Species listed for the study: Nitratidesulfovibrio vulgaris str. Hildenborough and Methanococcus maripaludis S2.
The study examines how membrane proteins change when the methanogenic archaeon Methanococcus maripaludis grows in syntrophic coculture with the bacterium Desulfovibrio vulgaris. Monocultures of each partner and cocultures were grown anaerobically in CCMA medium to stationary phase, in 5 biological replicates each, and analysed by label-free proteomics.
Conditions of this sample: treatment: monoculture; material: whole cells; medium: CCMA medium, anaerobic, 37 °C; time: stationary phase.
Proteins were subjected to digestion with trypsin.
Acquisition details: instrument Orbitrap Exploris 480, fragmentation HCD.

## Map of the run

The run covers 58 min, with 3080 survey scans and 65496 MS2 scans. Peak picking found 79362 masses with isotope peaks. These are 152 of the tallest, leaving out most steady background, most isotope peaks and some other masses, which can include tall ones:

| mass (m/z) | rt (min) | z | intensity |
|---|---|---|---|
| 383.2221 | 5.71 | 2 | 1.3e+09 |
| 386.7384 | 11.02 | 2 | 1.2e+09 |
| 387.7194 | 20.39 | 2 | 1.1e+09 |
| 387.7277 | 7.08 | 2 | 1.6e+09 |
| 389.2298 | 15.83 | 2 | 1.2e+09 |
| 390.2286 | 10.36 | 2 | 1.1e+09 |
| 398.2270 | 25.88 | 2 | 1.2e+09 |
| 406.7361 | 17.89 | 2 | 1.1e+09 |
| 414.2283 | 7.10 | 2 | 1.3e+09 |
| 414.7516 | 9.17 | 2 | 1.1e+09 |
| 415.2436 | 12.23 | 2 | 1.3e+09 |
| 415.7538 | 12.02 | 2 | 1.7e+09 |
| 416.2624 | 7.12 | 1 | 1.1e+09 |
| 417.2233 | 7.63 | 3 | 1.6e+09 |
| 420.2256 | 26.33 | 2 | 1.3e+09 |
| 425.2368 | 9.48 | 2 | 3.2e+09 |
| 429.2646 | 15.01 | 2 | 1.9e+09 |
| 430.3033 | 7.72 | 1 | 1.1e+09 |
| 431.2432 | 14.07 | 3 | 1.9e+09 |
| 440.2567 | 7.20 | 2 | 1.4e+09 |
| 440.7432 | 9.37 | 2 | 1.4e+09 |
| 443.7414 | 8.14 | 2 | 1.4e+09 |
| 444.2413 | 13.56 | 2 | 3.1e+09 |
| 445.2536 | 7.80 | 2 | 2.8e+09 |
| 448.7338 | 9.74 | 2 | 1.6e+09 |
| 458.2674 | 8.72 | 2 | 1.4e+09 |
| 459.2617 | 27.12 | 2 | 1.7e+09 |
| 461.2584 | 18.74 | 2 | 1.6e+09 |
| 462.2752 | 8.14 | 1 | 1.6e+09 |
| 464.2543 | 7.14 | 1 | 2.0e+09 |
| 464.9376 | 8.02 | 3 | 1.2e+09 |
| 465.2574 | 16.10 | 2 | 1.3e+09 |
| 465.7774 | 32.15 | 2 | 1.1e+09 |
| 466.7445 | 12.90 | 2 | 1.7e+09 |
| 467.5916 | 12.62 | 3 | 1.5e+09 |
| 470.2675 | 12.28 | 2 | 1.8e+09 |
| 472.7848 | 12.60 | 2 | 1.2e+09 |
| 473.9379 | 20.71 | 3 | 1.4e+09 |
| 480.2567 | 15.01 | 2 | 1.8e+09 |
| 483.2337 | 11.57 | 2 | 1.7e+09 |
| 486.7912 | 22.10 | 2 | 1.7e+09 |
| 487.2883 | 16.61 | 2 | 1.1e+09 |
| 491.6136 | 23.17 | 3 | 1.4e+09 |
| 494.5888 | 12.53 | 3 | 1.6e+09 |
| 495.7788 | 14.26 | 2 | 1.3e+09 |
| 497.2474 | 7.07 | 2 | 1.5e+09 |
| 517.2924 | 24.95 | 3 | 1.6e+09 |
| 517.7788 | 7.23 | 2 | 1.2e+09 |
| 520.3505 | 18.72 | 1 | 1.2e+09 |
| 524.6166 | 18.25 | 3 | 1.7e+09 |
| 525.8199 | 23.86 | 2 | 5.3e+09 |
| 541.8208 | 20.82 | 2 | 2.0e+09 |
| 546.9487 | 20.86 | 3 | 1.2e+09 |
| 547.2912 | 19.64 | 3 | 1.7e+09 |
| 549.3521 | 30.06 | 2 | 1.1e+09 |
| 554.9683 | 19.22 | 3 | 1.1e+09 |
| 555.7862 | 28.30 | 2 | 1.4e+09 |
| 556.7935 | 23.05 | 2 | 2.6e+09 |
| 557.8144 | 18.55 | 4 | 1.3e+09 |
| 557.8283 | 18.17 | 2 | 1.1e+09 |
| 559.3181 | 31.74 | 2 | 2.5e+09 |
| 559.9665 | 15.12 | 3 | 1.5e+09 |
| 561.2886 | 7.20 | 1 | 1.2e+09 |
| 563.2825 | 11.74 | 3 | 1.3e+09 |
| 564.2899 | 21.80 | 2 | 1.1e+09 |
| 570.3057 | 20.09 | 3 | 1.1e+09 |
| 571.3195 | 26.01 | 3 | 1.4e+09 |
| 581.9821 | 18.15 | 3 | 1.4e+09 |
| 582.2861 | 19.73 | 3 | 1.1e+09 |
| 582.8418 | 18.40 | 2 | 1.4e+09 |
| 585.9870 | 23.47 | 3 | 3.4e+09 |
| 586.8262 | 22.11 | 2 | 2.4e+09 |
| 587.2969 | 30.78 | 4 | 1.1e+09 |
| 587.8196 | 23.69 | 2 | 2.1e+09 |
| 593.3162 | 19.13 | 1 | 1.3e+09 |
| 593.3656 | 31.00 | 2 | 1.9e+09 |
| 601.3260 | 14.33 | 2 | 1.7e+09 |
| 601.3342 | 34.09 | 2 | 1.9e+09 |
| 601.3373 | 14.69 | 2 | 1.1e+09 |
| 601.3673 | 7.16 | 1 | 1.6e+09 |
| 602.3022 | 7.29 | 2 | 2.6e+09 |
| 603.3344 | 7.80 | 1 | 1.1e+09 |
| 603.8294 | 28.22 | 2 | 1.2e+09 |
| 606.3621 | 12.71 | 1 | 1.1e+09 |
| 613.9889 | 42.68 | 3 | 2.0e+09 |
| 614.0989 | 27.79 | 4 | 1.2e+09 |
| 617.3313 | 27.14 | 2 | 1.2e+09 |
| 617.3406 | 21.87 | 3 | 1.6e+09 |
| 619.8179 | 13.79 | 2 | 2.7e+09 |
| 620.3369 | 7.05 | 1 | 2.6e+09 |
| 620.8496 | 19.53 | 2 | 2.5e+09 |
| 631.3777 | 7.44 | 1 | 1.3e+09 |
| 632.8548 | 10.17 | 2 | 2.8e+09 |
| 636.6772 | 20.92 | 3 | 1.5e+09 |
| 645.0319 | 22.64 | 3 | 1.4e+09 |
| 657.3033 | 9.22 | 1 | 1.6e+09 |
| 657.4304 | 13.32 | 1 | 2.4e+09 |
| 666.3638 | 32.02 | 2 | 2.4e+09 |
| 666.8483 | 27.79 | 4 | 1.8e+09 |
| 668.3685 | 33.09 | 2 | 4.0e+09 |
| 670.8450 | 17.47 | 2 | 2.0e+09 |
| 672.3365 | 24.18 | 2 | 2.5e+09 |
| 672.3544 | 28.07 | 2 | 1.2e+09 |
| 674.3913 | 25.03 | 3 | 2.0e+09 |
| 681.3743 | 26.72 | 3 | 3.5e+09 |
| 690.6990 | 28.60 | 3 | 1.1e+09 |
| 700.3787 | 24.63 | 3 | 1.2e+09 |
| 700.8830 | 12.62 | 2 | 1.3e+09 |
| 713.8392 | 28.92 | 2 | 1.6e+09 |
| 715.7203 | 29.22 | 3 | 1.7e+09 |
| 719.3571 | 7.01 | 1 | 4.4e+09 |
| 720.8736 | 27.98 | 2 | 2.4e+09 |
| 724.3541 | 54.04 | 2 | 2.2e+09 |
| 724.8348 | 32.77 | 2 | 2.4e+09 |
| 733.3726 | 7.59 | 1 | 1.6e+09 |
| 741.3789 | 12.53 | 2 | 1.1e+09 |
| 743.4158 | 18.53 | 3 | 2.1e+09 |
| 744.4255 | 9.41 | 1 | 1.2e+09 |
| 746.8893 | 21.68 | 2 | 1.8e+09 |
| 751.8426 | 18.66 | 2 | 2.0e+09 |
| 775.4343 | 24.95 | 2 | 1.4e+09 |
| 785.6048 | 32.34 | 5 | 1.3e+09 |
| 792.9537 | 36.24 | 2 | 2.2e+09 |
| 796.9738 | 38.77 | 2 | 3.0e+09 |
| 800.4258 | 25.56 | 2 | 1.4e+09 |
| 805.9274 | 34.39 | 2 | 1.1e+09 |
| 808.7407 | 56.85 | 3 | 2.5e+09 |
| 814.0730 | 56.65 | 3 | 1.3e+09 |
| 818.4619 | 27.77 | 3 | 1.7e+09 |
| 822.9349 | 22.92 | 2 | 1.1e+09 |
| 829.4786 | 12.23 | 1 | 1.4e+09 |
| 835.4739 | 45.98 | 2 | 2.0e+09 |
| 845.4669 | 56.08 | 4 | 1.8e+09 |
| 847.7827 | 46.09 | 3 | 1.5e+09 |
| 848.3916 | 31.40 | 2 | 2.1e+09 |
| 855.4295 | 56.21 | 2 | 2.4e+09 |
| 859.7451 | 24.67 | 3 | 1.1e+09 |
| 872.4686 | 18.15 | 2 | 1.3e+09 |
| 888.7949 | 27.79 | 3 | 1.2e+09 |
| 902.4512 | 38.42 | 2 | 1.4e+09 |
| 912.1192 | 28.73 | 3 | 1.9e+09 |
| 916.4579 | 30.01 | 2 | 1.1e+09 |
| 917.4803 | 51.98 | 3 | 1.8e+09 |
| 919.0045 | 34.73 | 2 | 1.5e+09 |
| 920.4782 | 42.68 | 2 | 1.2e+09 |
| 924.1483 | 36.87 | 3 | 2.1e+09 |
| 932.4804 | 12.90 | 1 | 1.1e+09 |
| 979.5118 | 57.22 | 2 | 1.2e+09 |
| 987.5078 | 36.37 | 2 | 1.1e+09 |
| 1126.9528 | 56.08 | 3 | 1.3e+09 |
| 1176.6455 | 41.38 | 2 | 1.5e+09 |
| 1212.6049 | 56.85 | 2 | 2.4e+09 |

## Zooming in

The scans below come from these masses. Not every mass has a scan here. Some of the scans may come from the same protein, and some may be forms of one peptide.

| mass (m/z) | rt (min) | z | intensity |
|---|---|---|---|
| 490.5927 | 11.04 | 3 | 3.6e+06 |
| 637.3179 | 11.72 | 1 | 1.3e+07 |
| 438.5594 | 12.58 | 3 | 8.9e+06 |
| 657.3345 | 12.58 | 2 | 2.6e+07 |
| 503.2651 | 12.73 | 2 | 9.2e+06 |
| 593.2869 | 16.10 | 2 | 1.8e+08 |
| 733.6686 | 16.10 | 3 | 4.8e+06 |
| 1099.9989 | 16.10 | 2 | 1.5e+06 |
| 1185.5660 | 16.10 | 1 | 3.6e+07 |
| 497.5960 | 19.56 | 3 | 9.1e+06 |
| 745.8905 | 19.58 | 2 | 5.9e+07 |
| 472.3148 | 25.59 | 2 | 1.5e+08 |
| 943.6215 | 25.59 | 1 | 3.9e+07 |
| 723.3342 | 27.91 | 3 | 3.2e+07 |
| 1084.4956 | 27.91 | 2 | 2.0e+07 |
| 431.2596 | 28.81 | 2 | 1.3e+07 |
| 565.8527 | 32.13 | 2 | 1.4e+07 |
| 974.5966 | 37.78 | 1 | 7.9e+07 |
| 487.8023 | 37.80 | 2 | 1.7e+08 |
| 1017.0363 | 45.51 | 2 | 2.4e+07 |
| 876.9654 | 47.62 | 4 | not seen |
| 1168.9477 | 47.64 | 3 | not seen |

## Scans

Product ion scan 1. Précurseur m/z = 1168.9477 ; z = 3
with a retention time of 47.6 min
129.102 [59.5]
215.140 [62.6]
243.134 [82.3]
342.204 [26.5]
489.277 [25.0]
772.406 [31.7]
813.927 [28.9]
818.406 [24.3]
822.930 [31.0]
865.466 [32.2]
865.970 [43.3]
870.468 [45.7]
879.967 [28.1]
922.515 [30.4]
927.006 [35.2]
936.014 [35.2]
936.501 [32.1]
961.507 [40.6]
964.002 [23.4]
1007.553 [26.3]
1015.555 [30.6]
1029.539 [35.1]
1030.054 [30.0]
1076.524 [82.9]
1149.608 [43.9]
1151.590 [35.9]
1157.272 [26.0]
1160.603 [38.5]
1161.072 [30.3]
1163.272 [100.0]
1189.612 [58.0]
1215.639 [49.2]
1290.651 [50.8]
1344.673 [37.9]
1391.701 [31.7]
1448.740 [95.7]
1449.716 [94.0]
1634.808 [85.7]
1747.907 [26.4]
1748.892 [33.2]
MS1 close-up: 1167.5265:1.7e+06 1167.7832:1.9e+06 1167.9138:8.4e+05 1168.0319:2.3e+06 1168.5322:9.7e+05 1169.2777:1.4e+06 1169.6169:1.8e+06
Fragment ions: y4 489.277; y8 961.507; y9 1076.524; y10 1189.612; y11 1290.651; y12 1391.701; y13 1448.740; y14 1634.808; y15 1747.907; b2 243.134; b3 342.204; b11 1215.639; b12 1344.673; b14²⁺ 772.406; b15²⁺ 822.930; b17²⁺ 936.014; b15-H2O²⁺ 813.927; b16-H2O²⁺ 870.468; b17-H2O²⁺ 927.006; b21-H2O²⁺ 1149.608; a2 215.140; precursor-NH3³⁺ 1163.272
Call: EIVSTVSDRLDEKATIIWGTTIDETLENSLR
Confidence: secure
Protein: Cell division protein FtsZ (ftsZ, Q6LXB6)

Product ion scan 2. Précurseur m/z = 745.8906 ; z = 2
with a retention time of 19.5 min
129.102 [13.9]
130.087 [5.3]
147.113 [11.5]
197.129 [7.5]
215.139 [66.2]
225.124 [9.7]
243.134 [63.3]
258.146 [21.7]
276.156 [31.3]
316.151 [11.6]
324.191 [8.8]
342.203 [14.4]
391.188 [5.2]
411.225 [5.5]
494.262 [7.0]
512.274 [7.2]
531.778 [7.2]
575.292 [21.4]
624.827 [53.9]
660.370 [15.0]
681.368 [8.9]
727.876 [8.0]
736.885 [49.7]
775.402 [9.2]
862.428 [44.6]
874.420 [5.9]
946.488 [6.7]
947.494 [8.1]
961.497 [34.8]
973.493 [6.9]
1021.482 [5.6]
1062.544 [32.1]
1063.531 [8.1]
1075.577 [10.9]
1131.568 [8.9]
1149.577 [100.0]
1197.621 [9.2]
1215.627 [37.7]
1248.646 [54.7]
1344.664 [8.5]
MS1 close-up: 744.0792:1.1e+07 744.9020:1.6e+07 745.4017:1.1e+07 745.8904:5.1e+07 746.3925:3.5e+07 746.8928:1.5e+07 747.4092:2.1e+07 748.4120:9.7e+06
Relative to scan 1, this peptide measures about 2014.05 Da lighter. Recurring here: that scan's b2, b3, b11 and b12.
Fragment ions: y1 147.113; y2 276.156; y5 660.370; y6 775.402; y7 862.428; y8 961.497; y9 1062.544; y9²⁺ 531.778; y10 1149.577; y10²⁺ 575.292; y11 1248.646; y11²⁺ 624.827; y12²⁺ 681.368; b2 243.134; b3 342.203; b9²⁺ 494.262; b11 1215.627; b12 1344.664; y1-H2O 129.102; y1-NH3 130.087; y2-H2O 258.146; y10-H2O 1131.568; b2-H2O 225.124; b3-H2O 324.191; b4-H2O 411.225; b5-H2O 512.274; b11-H2O 1197.621; a2 215.139; precursor-H2O²⁺ 736.885
Call: EIVSTVSDRLDEK
Confidence: secure
Protein: Cell division protein FtsZ (ftsZ, Q6LXB6)

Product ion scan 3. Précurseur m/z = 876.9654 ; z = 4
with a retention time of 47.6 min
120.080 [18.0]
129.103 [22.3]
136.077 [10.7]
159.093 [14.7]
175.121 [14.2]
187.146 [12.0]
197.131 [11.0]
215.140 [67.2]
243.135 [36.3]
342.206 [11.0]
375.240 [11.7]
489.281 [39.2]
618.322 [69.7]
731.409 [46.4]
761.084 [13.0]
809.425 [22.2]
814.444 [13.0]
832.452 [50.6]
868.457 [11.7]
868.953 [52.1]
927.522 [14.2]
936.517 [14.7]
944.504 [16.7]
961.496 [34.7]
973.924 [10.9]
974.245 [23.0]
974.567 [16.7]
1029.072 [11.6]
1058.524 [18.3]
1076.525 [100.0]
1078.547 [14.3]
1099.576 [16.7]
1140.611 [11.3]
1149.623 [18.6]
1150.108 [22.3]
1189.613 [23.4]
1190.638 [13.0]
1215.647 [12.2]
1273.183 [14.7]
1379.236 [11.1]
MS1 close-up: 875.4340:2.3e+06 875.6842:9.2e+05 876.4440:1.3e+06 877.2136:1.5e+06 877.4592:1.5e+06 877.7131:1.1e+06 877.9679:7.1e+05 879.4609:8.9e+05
Same neutral mass as scan 1, at another charge and at about the same time. Shared peaks include scan 1's b2, b3, b11, y4, y8, y9 and y10.
Fragment ions: y1 175.121; y3 375.240; y4 489.281; y5 618.322; y6 731.409; y7 832.452; y8 961.496; y9 1076.525; y10 1189.613; b2 243.135; b3 342.206; b11 1215.647; b18²⁺ 1029.072; y7-H2O 814.444; y9-H2O 1058.524; b20-NH3²⁺ 1099.576; b21-H2O²⁺ 1149.623; b21-NH3²⁺ 1150.108; a2 215.140; Imm-W 159.093
Call: EIVSTVSDRLDEKATIIWGTTIDETLENSLR
Confidence: probable
Protein: Cell division protein FtsZ (ftsZ, Q6LXB6)

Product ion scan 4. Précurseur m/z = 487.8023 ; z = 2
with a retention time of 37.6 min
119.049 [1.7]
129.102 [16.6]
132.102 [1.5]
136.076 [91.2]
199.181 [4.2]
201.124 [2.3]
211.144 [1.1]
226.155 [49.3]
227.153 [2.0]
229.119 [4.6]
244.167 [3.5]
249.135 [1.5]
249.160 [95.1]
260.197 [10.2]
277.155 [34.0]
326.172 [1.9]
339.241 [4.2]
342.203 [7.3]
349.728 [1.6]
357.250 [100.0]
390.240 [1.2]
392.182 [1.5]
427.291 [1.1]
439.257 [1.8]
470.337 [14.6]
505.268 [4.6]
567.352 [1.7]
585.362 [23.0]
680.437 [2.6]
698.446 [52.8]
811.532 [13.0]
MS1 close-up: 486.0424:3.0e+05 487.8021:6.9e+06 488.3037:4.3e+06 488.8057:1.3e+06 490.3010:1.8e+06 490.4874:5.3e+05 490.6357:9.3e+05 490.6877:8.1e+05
Fragment ions: y1 132.102; y2 260.197; y3 357.250; y4 470.337; y5 585.362; y6 698.446; y6²⁺ 349.728; y7 811.532; b2 277.155; b3 390.240; b4 505.268; y3-H2O 339.241; y5-H2O 567.352; y6-H2O 680.437; a2 249.160; int ID-CO 201.124; int IP 211.144; int PK 226.155; int ID 229.119; int DIP 326.172; int LID 342.203; int IDIP 439.257; Imm-Y 136.076
Call: YLIDIPKI
Confidence: secure
Protein: Cell division protein FtsZ (ftsZ, Q6LXB6)

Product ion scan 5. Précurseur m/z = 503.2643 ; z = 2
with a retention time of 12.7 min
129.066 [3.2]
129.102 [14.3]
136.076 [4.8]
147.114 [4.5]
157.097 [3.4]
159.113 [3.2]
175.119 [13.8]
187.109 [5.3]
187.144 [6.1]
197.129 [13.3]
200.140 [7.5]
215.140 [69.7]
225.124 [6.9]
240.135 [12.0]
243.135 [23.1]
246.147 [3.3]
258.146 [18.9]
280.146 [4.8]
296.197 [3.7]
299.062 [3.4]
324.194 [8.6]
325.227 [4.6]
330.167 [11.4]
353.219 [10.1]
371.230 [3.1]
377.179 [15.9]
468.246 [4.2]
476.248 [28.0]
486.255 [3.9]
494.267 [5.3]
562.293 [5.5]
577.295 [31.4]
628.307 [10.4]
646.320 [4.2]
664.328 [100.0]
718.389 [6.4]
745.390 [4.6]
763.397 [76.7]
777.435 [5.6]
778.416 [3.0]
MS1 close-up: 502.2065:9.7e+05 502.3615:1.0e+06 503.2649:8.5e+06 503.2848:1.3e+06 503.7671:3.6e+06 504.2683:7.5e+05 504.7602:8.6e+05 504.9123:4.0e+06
Relative to scan 2, this peptide measures about 485.25 Da lighter. Recurring here: that scan's b2. Shifted by that mass: scan 2's y5 to 175.119 (y1 here), y7 to 377.179 (y3 here), y8 to 476.248 (y4 here), y9 to 577.295 (y5 here), y10 to 664.328 (y6 here).
Fragment ions: y1 175.119; y3 377.179; y4 476.248; y5 577.295; y6 664.328; y7 763.397; b2 243.135; y5-H2O²⁺ 280.146; y6-H2O 646.320; y7-H2O 745.390; b2-H2O 225.124; b3-H2O 324.194; a2 215.140; int VS-CO 159.113; int VS 187.109
Call: EIVSTVSDR
Confidence: secure
Protein: Cell division protein FtsZ (ftsZ, Q6LXB6)

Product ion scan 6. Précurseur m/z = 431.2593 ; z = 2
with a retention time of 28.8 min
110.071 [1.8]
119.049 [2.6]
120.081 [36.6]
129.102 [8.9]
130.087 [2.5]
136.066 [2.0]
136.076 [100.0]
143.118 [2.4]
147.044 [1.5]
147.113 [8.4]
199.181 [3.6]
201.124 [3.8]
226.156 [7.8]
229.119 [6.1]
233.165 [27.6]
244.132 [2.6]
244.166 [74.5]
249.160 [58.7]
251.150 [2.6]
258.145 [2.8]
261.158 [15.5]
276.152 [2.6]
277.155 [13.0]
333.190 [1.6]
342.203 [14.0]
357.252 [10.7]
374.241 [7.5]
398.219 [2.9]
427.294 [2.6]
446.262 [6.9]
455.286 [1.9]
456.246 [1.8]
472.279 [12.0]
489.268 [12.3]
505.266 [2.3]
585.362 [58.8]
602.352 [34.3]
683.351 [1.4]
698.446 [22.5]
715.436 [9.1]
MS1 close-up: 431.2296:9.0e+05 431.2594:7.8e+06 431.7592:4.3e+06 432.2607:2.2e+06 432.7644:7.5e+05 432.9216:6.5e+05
Against scan 4, this peptide measures about 113.09 Da lighter. The peaks in common include that scan's b2 and b4. Moved by the same mass: scan 4's y2 to 147.113 (y1 here), y3 to 244.166 (y2 here), y4 to 357.252 (y3 here), y5 to 472.279 (y4 here), y6 to 585.362 (y5 here).
Fragment ions: y1 147.113; y2 244.166; y3 357.252; y4 472.279; y5 585.362; y6 698.446; b2 277.155; b4 505.266; y1-H2O 129.102; y1-NH3 130.087; y2-H2O 226.156; a2 249.160; int ID-CO 201.124; int ID 229.119; int LID 342.203; int LIDI 455.286; Imm-Y 136.076
Call: YLIDIPK
Confidence: secure
Protein: Cell division protein FtsZ (ftsZ, Q6LXB6)

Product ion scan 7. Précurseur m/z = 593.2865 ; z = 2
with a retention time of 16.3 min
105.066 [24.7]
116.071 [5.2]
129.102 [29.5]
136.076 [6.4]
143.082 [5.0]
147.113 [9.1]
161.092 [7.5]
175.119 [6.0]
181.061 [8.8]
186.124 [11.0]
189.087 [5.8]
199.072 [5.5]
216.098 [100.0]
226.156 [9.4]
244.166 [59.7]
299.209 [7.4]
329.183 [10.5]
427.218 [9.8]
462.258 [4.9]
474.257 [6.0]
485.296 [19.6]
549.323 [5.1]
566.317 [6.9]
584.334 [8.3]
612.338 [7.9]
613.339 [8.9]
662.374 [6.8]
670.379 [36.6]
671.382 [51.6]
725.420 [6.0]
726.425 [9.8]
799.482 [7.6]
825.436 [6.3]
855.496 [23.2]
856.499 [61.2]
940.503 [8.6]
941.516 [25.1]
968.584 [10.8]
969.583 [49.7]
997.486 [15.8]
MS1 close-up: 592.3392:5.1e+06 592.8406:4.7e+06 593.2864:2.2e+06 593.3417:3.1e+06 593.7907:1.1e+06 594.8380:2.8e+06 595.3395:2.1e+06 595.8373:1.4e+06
Fragment ions: y1 147.113; y4 462.258; y6 662.374; y7 825.436; y9 997.486; b2 189.087; y1-H2O 129.102; a2 161.092; Imm-Y 136.076
Call: STGDYTVDVTK
Confidence: probable
Protein: Cell division protein FtsZ (ftsZ, Q6LXB6)

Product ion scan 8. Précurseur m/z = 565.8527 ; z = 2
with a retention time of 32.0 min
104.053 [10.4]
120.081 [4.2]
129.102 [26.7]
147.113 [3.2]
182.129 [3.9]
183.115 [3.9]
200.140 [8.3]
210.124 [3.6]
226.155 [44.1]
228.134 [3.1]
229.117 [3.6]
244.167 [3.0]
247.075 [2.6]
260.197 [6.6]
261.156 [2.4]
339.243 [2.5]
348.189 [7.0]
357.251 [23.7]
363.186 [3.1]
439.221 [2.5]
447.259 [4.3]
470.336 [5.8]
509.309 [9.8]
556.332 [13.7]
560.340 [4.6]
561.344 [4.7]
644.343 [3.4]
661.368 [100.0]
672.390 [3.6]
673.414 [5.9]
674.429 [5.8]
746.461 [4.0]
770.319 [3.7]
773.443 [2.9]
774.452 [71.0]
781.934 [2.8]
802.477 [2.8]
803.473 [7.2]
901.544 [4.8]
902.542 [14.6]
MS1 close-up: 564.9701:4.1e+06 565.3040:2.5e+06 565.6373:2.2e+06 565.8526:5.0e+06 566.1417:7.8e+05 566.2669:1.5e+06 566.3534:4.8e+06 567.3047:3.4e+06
Relative to scan 4, the neutral mass is about 156.10 Da heavier. The peaks in common include that scan's y2, y3 and y4. Moved by the same mass: that scan's b4 to 661.368 (b5 here).
Fragment ions: y2 260.197; y3 357.251; y4 470.336; b5 661.368; b6 774.452; y3-H2O 339.243; b5-NH3 644.343; a6 746.461; int PK 226.155; int ID 229.117
Call: RYLIDIPKI
Confidence: probable
Protein: Cell division protein FtsZ (ftsZ, Q6LXB6)

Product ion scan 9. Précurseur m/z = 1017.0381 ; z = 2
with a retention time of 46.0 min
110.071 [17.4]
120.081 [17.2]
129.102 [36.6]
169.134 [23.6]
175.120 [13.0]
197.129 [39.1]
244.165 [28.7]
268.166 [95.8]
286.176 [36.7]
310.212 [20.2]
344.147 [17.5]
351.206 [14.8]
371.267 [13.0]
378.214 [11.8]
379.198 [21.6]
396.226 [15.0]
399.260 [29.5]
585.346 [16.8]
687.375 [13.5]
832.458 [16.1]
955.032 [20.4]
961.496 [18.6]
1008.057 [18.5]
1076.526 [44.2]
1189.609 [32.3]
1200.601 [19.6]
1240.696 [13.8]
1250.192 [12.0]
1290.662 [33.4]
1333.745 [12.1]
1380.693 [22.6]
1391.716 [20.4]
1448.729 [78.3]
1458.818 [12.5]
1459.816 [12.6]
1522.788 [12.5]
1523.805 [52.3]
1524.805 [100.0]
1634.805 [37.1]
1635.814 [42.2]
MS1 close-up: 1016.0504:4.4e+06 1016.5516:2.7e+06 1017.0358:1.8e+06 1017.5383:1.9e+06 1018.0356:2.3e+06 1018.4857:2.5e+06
Relative to scan 1, the neutral mass is about 1471.76 Da lighter. Recurring here: that scan's y8, y9, y10, y11, y12, y13 and y14.
Fragment ions: y1 175.120; y7 832.458; y8 961.496; y9 1076.526; y10 1189.609; y11 1290.662; y12 1391.716; y13 1448.729; y14 1634.805; b3 286.176; b4 399.260; b5 585.346; b3-H2O 268.166; a4 371.267; y14 M+1 1635.814
Call: ATIIWGTTIDETLENSLR
Confidence: secure
Protein: Cell division protein FtsZ (ftsZ, Q6LXB6)

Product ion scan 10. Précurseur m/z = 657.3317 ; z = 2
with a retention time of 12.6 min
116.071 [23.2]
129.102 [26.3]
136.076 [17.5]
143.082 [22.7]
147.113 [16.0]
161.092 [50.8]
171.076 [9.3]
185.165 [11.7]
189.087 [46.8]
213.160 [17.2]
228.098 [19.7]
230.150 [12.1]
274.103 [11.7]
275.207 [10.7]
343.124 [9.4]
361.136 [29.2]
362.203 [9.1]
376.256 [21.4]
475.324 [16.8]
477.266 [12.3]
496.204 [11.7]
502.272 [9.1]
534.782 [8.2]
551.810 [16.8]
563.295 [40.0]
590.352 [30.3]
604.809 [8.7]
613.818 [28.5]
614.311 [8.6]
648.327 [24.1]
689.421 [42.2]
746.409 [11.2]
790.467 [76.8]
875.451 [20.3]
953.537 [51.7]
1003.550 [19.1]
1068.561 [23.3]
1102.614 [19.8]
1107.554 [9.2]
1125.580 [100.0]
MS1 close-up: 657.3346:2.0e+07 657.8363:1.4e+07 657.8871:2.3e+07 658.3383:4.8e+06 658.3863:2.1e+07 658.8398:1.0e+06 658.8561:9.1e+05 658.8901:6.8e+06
Compared with scan 7, the neutral mass is about 128.09 Da heavier. The peaks in common include that scan's b2 and y1. Shifted by that mass: scan 7's y4 to 590.352 (y5 here), y6 to 790.467 (y7 here), y7 to 953.537 (y8 here), y9 to 1125.580 (y10 here).
Fragment ions: y1 147.113; y2 275.207; y3 376.256; y4 475.324; y5 590.352; y6 689.421; y7 790.467; y8 953.537; y8²⁺ 477.266; y9 1068.561; y9²⁺ 534.782; y10 1125.580; y10²⁺ 563.295; y11²⁺ 613.818; b2 189.087; b4 361.136; y1-H2O 129.102; y11-H2O²⁺ 604.809; b2-H2O 171.076; b3-H2O 228.098; b4-H2O 343.124; a2 161.092; precursor-H2O²⁺ 648.327; int TK 230.150; int TGD 274.103; Imm-Y 136.076
Call: STGDYTVDVTKK
Confidence: secure
Protein: Cell division protein FtsZ (ftsZ, Q6LXB6)

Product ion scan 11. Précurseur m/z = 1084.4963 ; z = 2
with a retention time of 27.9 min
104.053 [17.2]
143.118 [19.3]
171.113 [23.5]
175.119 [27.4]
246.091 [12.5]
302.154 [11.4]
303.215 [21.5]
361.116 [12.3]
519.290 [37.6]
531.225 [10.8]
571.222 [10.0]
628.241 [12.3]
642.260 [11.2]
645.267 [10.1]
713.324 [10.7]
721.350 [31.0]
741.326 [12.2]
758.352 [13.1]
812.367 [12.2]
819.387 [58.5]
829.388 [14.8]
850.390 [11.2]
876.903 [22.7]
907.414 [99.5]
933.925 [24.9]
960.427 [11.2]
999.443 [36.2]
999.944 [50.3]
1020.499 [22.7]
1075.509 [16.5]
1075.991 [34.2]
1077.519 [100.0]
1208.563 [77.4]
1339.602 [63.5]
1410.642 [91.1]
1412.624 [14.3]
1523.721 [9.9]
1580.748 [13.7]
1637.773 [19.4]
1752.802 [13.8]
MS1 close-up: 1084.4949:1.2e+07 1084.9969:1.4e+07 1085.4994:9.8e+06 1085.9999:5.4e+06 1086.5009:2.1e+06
Fragment ions: y1 175.119; y2 303.215; y4 519.290; y6 721.350; y7 850.390; y8 907.414; y9 1020.499; y10 1077.519; y11 1208.563; y12 1339.602; y13 1410.642; y14 1523.721; y15 1580.748; y16 1637.773; y16²⁺ 819.387; y17 1752.802; y17²⁺ 876.903; y18²⁺ 933.925; y19²⁺ 999.443; b2 171.113; b3 302.154; b5 531.225; b7 645.267; b8 758.352; b9 829.388; b10 960.427; b6-NH3 571.222; b7-NH3 628.241; b8-NH3 741.326; b9-NH3 812.367; a2 143.118; precursor-NH3²⁺ 1075.991; int MN 246.091; int MNN[Deamidated] 361.116; Imm-M 104.053; y19²⁺ M+1 999.944
Call: AVMNN[Deamidated]GGIAMMGIGESDSEKR
Confidence: secure
Protein: Cell division protein FtsZ (ftsZ, Q6LXB6)

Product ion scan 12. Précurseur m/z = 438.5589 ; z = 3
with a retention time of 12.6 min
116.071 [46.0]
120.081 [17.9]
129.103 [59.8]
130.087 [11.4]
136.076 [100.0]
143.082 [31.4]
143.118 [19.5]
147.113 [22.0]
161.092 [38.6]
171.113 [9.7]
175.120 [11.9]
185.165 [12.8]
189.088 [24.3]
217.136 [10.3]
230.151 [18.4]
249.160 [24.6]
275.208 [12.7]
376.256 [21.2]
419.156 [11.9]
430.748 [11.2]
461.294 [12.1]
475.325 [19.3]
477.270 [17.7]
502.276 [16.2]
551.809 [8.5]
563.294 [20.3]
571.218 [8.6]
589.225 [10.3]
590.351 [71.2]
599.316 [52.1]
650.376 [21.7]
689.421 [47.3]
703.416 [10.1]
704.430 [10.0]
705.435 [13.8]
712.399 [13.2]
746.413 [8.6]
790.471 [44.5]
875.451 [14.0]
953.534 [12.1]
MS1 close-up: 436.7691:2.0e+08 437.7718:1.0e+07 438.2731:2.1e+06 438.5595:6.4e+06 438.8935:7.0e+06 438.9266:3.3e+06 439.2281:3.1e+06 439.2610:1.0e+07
The same neutral mass as scan 10, at another charge and at about the same time. Shared peaks include scan 10's y3, y4, y5, y6, y7, y8, y8²⁺ and y10²⁺.
Fragment ions: y1 147.113; y2 275.208; y3 376.256; y4 475.325; y5 590.351; y6 689.421; y7 790.471; y8 953.534; y8²⁺ 477.270; y10²⁺ 563.294; b2 189.088; y1-H2O 129.103; y1-NH3 130.087; a2 161.092; int TK 230.151; Imm-Y 136.076
Call: STGDYTVDVTKK
Confidence: secure
Protein: Cell division protein FtsZ (ftsZ, Q6LXB6)

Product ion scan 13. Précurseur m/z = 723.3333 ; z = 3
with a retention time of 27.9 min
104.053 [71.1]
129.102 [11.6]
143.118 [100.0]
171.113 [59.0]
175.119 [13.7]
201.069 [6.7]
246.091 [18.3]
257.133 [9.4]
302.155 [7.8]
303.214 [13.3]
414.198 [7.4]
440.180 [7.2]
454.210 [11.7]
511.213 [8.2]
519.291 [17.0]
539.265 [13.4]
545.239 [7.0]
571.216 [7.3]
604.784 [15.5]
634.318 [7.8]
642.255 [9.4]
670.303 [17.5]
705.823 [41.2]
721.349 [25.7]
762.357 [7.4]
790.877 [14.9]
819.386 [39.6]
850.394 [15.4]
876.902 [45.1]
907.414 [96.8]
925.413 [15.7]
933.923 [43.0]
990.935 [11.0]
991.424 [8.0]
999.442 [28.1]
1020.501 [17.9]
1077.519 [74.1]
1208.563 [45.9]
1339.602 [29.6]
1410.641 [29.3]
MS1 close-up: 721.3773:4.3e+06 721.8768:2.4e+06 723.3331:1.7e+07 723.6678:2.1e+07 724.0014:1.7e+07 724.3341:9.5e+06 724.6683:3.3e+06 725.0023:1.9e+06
Same neutral mass as scan 11, at another charge and at about the same time. Recurring here: scan 11's y10, y11, y12, y13, y16²⁺, y17²⁺, y18²⁺ and y19²⁺.
Fragment ions: y1 175.119; y2 303.214; y4 519.291; y5 634.318; y6 721.349; y7 850.394; y8 907.414; y8²⁺ 454.210; y9 1020.501; y10 1077.519; y10²⁺ 539.265; y11 1208.563; y11²⁺ 604.784; y12 1339.602; y12²⁺ 670.303; y13 1410.641; y13²⁺ 705.823; y15²⁺ 790.877; y16²⁺ 819.386; y17²⁺ 876.902; y18²⁺ 933.923; y19²⁺ 999.442; b2 171.113; b3 302.155; y18-NH3²⁺ 925.413; y19-NH3²⁺ 990.935; b6-NH3 571.216; a2 143.118; int MN 246.091; Imm-M 104.053
Call: AVMNN[Deamidated]GGIAMMGIGESDSEKR
Confidence: secure
Protein: Cell division protein FtsZ (ftsZ, Q6LXB6)

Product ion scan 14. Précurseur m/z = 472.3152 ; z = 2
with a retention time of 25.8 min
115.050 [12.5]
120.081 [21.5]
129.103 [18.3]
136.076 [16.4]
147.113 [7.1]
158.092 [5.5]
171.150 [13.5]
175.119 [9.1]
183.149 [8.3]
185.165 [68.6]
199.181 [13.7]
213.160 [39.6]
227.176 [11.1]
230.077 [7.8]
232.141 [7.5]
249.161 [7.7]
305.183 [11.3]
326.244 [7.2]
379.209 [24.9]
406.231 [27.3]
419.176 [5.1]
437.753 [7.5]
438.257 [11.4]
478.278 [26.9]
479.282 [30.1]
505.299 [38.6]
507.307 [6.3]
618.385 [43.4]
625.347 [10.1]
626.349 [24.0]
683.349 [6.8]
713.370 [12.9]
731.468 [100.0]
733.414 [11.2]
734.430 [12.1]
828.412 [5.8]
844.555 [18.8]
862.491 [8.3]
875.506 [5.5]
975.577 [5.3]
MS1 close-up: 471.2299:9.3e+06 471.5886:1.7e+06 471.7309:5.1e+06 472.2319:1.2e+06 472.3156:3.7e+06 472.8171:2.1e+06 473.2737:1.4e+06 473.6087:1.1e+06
Fragment ions: y1 147.113; y3 305.183; y4 406.231; y5 505.299; y6 618.385; y7 731.468; y8 844.555; b2 213.160; b3 326.244; y1-H2O 129.103; a2 185.165; int LL-CO 199.181; int LL 227.176
Call: VLLIVTGTK
Confidence: secure
Protein: Cell division protein FtsZ (ftsZ, Q6LXB6)
Probably mixed in: GGDSFVFGR (2+), giving b2 115.050; y1 175.119; b3 230.077; y2 232.141; y3 379.209; y4 478.278; y5 625.347

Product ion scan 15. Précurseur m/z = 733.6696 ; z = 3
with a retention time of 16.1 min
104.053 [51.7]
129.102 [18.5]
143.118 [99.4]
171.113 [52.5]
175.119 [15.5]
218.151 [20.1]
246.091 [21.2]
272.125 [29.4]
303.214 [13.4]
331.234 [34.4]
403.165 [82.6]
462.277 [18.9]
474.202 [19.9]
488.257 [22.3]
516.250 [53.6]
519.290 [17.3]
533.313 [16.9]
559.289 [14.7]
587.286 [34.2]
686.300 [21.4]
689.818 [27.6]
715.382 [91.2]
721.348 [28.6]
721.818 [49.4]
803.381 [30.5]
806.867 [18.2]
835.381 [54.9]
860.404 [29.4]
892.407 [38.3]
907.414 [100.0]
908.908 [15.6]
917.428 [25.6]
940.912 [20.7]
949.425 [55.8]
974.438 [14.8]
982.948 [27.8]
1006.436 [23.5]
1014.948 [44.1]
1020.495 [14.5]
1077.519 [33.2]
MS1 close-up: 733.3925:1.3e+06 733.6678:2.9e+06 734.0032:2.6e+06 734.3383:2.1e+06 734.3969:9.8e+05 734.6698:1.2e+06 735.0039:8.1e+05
Against scan 13, this peptide measures about 31.01 Da heavier. Recurring here: scan 13's b2, y1, y2, y4, y6, y8, y9 and y10. Shifted by that mass, divided by the ion's charge: that scan's y17²⁺ to 892.407, y18²⁺ to 949.425, y19²⁺ to 1014.948.
Fragment ions: y1 175.119; y2 303.214; y4 519.290; y6 721.348; y8 907.414; y9 1020.495; y10 1077.519; y12²⁺ 686.300; y13²⁺ 721.818; y15²⁺ 806.867; y16²⁺ 835.381; y17²⁺ 892.407; y18²⁺ 949.425; y19²⁺ 1014.948; b2 171.113; y13-CH4SO²⁺ 689.818; y16-CH4SO²⁺ 803.381; y17-CH4SO²⁺ 860.404; y18-CH4SO²⁺ 917.428; y18-NH3²⁺ 940.912; y19-CH4SO²⁺ 982.948; y19-NH3²⁺ 1006.436; a2 143.118; int MN 246.091; Imm-M 104.053
Call: AVMNNGGIAM[Oxidation]M[Oxidation]GIGESDSEKR
Confidence: secure
Protein: Cell division protein FtsZ (ftsZ, Q6LXB6)

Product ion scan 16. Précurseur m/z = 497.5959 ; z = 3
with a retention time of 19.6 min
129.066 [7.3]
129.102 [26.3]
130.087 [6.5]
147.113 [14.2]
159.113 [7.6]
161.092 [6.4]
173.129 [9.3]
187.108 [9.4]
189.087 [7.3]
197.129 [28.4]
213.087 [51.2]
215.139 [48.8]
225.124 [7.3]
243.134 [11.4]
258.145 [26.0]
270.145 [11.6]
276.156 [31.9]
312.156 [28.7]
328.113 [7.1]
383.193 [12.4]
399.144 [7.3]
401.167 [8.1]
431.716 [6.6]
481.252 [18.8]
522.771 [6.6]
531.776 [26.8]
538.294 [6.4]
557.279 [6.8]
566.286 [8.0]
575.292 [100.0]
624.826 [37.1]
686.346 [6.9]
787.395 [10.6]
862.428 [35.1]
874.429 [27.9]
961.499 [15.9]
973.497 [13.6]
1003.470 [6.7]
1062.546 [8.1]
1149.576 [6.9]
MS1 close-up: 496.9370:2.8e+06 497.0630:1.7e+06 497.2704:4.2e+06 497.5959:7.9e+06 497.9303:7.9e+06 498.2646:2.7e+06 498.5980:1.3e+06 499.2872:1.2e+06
The same neutral mass as scan 2, in a different charge state and at about the same time. The peaks in common include that scan's y2, y7, y8, y9, y9²⁺, y10, y10²⁺ and y11²⁺.
Fragment ions: y1 147.113; y2 276.156; y7 862.428; y7²⁺ 431.716; y8 961.499; y8²⁺ 481.252; y9 1062.546; y9²⁺ 531.776; y10 1149.576; y10²⁺ 575.292; y11²⁺ 624.826; b2 243.134; y1-H2O 129.102; y1-NH3 130.087; y2-H2O 258.145; y9-H2O²⁺ 522.771; y10-H2O²⁺ 566.286; b2-H2O 225.124; a2 215.139; int VS-CO 159.113; int ST-CO 161.092; int VS 187.108; int ST 189.087
Call: EIVSTVSDRLDEK
Confidence: secure
Protein: Cell division protein FtsZ (ftsZ, Q6LXB6)

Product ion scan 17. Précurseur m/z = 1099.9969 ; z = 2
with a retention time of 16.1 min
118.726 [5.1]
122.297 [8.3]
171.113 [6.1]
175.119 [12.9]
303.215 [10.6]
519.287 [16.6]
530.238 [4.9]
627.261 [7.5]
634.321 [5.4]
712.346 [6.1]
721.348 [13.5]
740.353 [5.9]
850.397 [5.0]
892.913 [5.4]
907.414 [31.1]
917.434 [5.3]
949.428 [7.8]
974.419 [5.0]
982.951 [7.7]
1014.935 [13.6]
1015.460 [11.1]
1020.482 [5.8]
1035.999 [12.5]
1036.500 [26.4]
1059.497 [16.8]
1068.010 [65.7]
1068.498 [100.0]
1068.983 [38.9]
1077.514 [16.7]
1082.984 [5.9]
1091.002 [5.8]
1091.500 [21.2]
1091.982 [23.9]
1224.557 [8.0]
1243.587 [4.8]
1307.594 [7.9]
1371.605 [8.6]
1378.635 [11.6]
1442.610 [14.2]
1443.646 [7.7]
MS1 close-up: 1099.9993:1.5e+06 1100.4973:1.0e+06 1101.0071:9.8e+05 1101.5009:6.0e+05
The same neutral mass as scan 15, in a different charge state and at about the same time. Shared peaks include that scan's y2, y4, y6, y8, y9, y10, y18²⁺ and y19²⁺.
Fragment ions: y1 175.119; y2 303.215; y4 519.287; y5 634.321; y6 721.348; y7 850.397; y8 907.414; y9 1020.482; y10 1077.514; y11 1224.557; y12 1371.605; y13 1442.610; y18²⁺ 949.428; y19²⁺ 1014.935; b2 171.113; b5 530.238; y10-H2O 1059.497; y12-CH4SO 1307.594; y13-CH4SO 1378.635; y19-CH4SO²⁺ 982.951; b7-NH3 627.261; b8-NH3 740.353; precursor-H2O²⁺ 1091.002; precursor-NH3²⁺ 1091.500
Call: AVMNNGGIAM[Oxidation]M[Oxidation]GIGESDSEKR
Confidence: secure
Protein: Cell division protein FtsZ (ftsZ, Q6LXB6)

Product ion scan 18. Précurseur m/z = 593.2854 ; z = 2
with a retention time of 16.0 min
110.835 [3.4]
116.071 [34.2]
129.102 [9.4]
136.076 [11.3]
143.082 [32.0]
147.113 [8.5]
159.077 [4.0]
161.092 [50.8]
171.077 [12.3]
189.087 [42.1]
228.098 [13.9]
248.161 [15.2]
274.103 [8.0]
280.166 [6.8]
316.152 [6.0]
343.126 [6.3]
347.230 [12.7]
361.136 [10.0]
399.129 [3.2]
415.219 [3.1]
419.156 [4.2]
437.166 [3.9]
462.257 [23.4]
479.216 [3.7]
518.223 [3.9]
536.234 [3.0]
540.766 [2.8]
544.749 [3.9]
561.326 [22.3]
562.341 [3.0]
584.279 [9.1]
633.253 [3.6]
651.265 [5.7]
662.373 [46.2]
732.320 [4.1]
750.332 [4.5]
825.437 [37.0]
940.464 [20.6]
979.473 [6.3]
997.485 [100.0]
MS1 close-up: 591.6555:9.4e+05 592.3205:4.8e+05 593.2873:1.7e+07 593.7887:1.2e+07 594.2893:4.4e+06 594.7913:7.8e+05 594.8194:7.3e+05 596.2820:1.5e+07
The same precursor as scan 7 and at about the same time. Recurring here: scan 7's b2, y1, y4, y6, y7 and y9.
Fragment ions: y1 147.113; y2 248.161; y3 347.230; y4 462.257; y5 561.326; y6 662.373; y7 825.437; y8 940.464; y9 997.485; b2 189.087; b4 361.136; y1-H2O 129.102; y9-H2O 979.473; y10-H2O²⁺ 540.766; b2-H2O 171.077; b3-H2O 228.098; b4-H2O 343.126; a2 161.092; precursor-H2O²⁺ 584.279; int TG 159.077; int TGD 274.103; int TVD 316.152; int TVDV 415.219; int TGDY 437.166; int DYTV 479.216; Imm-Y 136.076
Call: STGDYTVDVTK
Confidence: secure
Protein: Cell division protein FtsZ (ftsZ, Q6LXB6)

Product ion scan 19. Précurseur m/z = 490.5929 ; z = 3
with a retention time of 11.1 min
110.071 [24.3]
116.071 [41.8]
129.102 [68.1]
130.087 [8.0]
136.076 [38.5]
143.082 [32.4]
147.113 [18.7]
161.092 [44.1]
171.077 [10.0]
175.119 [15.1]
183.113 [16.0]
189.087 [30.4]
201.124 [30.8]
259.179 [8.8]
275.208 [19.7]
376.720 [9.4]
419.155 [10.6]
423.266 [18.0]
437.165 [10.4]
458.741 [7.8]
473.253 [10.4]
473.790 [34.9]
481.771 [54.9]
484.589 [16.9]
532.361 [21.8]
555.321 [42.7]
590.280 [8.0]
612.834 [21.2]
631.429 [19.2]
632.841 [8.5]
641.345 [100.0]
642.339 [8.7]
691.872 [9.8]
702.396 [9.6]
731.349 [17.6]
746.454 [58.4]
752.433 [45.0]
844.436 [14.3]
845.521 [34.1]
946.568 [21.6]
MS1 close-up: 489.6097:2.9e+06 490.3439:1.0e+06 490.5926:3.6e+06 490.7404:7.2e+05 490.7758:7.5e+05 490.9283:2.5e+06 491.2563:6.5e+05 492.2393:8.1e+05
Relative to scan 12, the neutral mass is about 156.10 Da heavier. Recurring here: that scan's b2. Shifted by that mass: that scan's y3 to 532.361 (y4 here), y4 to 631.429 (y5 here), y5 to 746.454 (y6 here), y6 to 845.521 (y7 here), y7 to 946.568 (y8 here).
Fragment ions: y1 175.119; y4 532.361; y5 631.429; y6 746.454; y7 845.521; y7²⁺ 423.266; y8 946.568; y8²⁺ 473.790; y9²⁺ 555.321; y10²⁺ 612.834; y11²⁺ 641.345; y12²⁺ 691.872; b2 189.087; b2-H2O 171.077; a2 161.092; precursor-H2O³⁺ 484.589; int TV-H2O 183.113; int TV 201.124; int TGDY 437.165; Imm-Y 136.076
Call: STGDYTVDVTKKR
Confidence: secure
Protein: Cell division protein FtsZ (ftsZ, Q6LXB6)

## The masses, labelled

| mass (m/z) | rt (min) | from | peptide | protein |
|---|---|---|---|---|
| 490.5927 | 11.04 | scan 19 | STGDYTVDVTKKR | ftsZ |
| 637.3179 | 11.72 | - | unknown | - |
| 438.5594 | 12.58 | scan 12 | STGDYTVDVTKK | ftsZ |
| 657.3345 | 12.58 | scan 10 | STGDYTVDVTKK | ftsZ |
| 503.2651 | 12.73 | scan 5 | EIVSTVSDR | ftsZ |
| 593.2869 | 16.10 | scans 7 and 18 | STGDYTVDVTK | ftsZ |
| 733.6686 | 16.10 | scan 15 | AVMNNGGIAM[Oxidation]M[Oxidation]GIGESDSEKR | ftsZ |
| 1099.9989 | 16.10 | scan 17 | AVMNNGGIAM[Oxidation]M[Oxidation]GIGESDSEKR | ftsZ |
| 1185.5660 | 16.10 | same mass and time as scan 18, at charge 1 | STGDYTVDVTK | ftsZ |
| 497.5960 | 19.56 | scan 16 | EIVSTVSDRLDEK | ftsZ |
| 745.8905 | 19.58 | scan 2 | EIVSTVSDRLDEK | ftsZ |
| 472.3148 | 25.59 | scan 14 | VLLIVTGTK | ftsZ |
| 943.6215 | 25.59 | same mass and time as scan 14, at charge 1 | VLLIVTGTK | ftsZ |
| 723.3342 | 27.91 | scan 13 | AVMNN[Deamidated]GGIAMMGIGESDSEKR | ftsZ |
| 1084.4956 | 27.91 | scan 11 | AVMNN[Deamidated]GGIAMMGIGESDSEKR | ftsZ |
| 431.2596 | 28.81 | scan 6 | YLIDIPK | ftsZ |
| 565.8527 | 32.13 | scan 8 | RYLIDIPKI | ftsZ |
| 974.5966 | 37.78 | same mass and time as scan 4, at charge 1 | YLIDIPKI | ftsZ |
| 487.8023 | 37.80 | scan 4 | YLIDIPKI | ftsZ |
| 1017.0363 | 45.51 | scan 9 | ATIIWGTTIDETLENSLR | ftsZ |
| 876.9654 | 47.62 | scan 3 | EIVSTVSDRLDEKATIIWGTTIDETLENSLR | ftsZ |
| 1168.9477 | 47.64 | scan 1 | EIVSTVSDRLDEKATIIWGTTIDETLENSLR | ftsZ |

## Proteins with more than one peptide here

- Scans 1, 2, 3, 4, 5, 6, 7, 8, 9, 10, 11, 12, 13, 14, 15, 16, 17, 18 and 19: 12 peptides of Cell division protein FtsZ (ftsZ, Q6LXB6). These scans cover residues 239-259 and 300-360 of its 360 residues.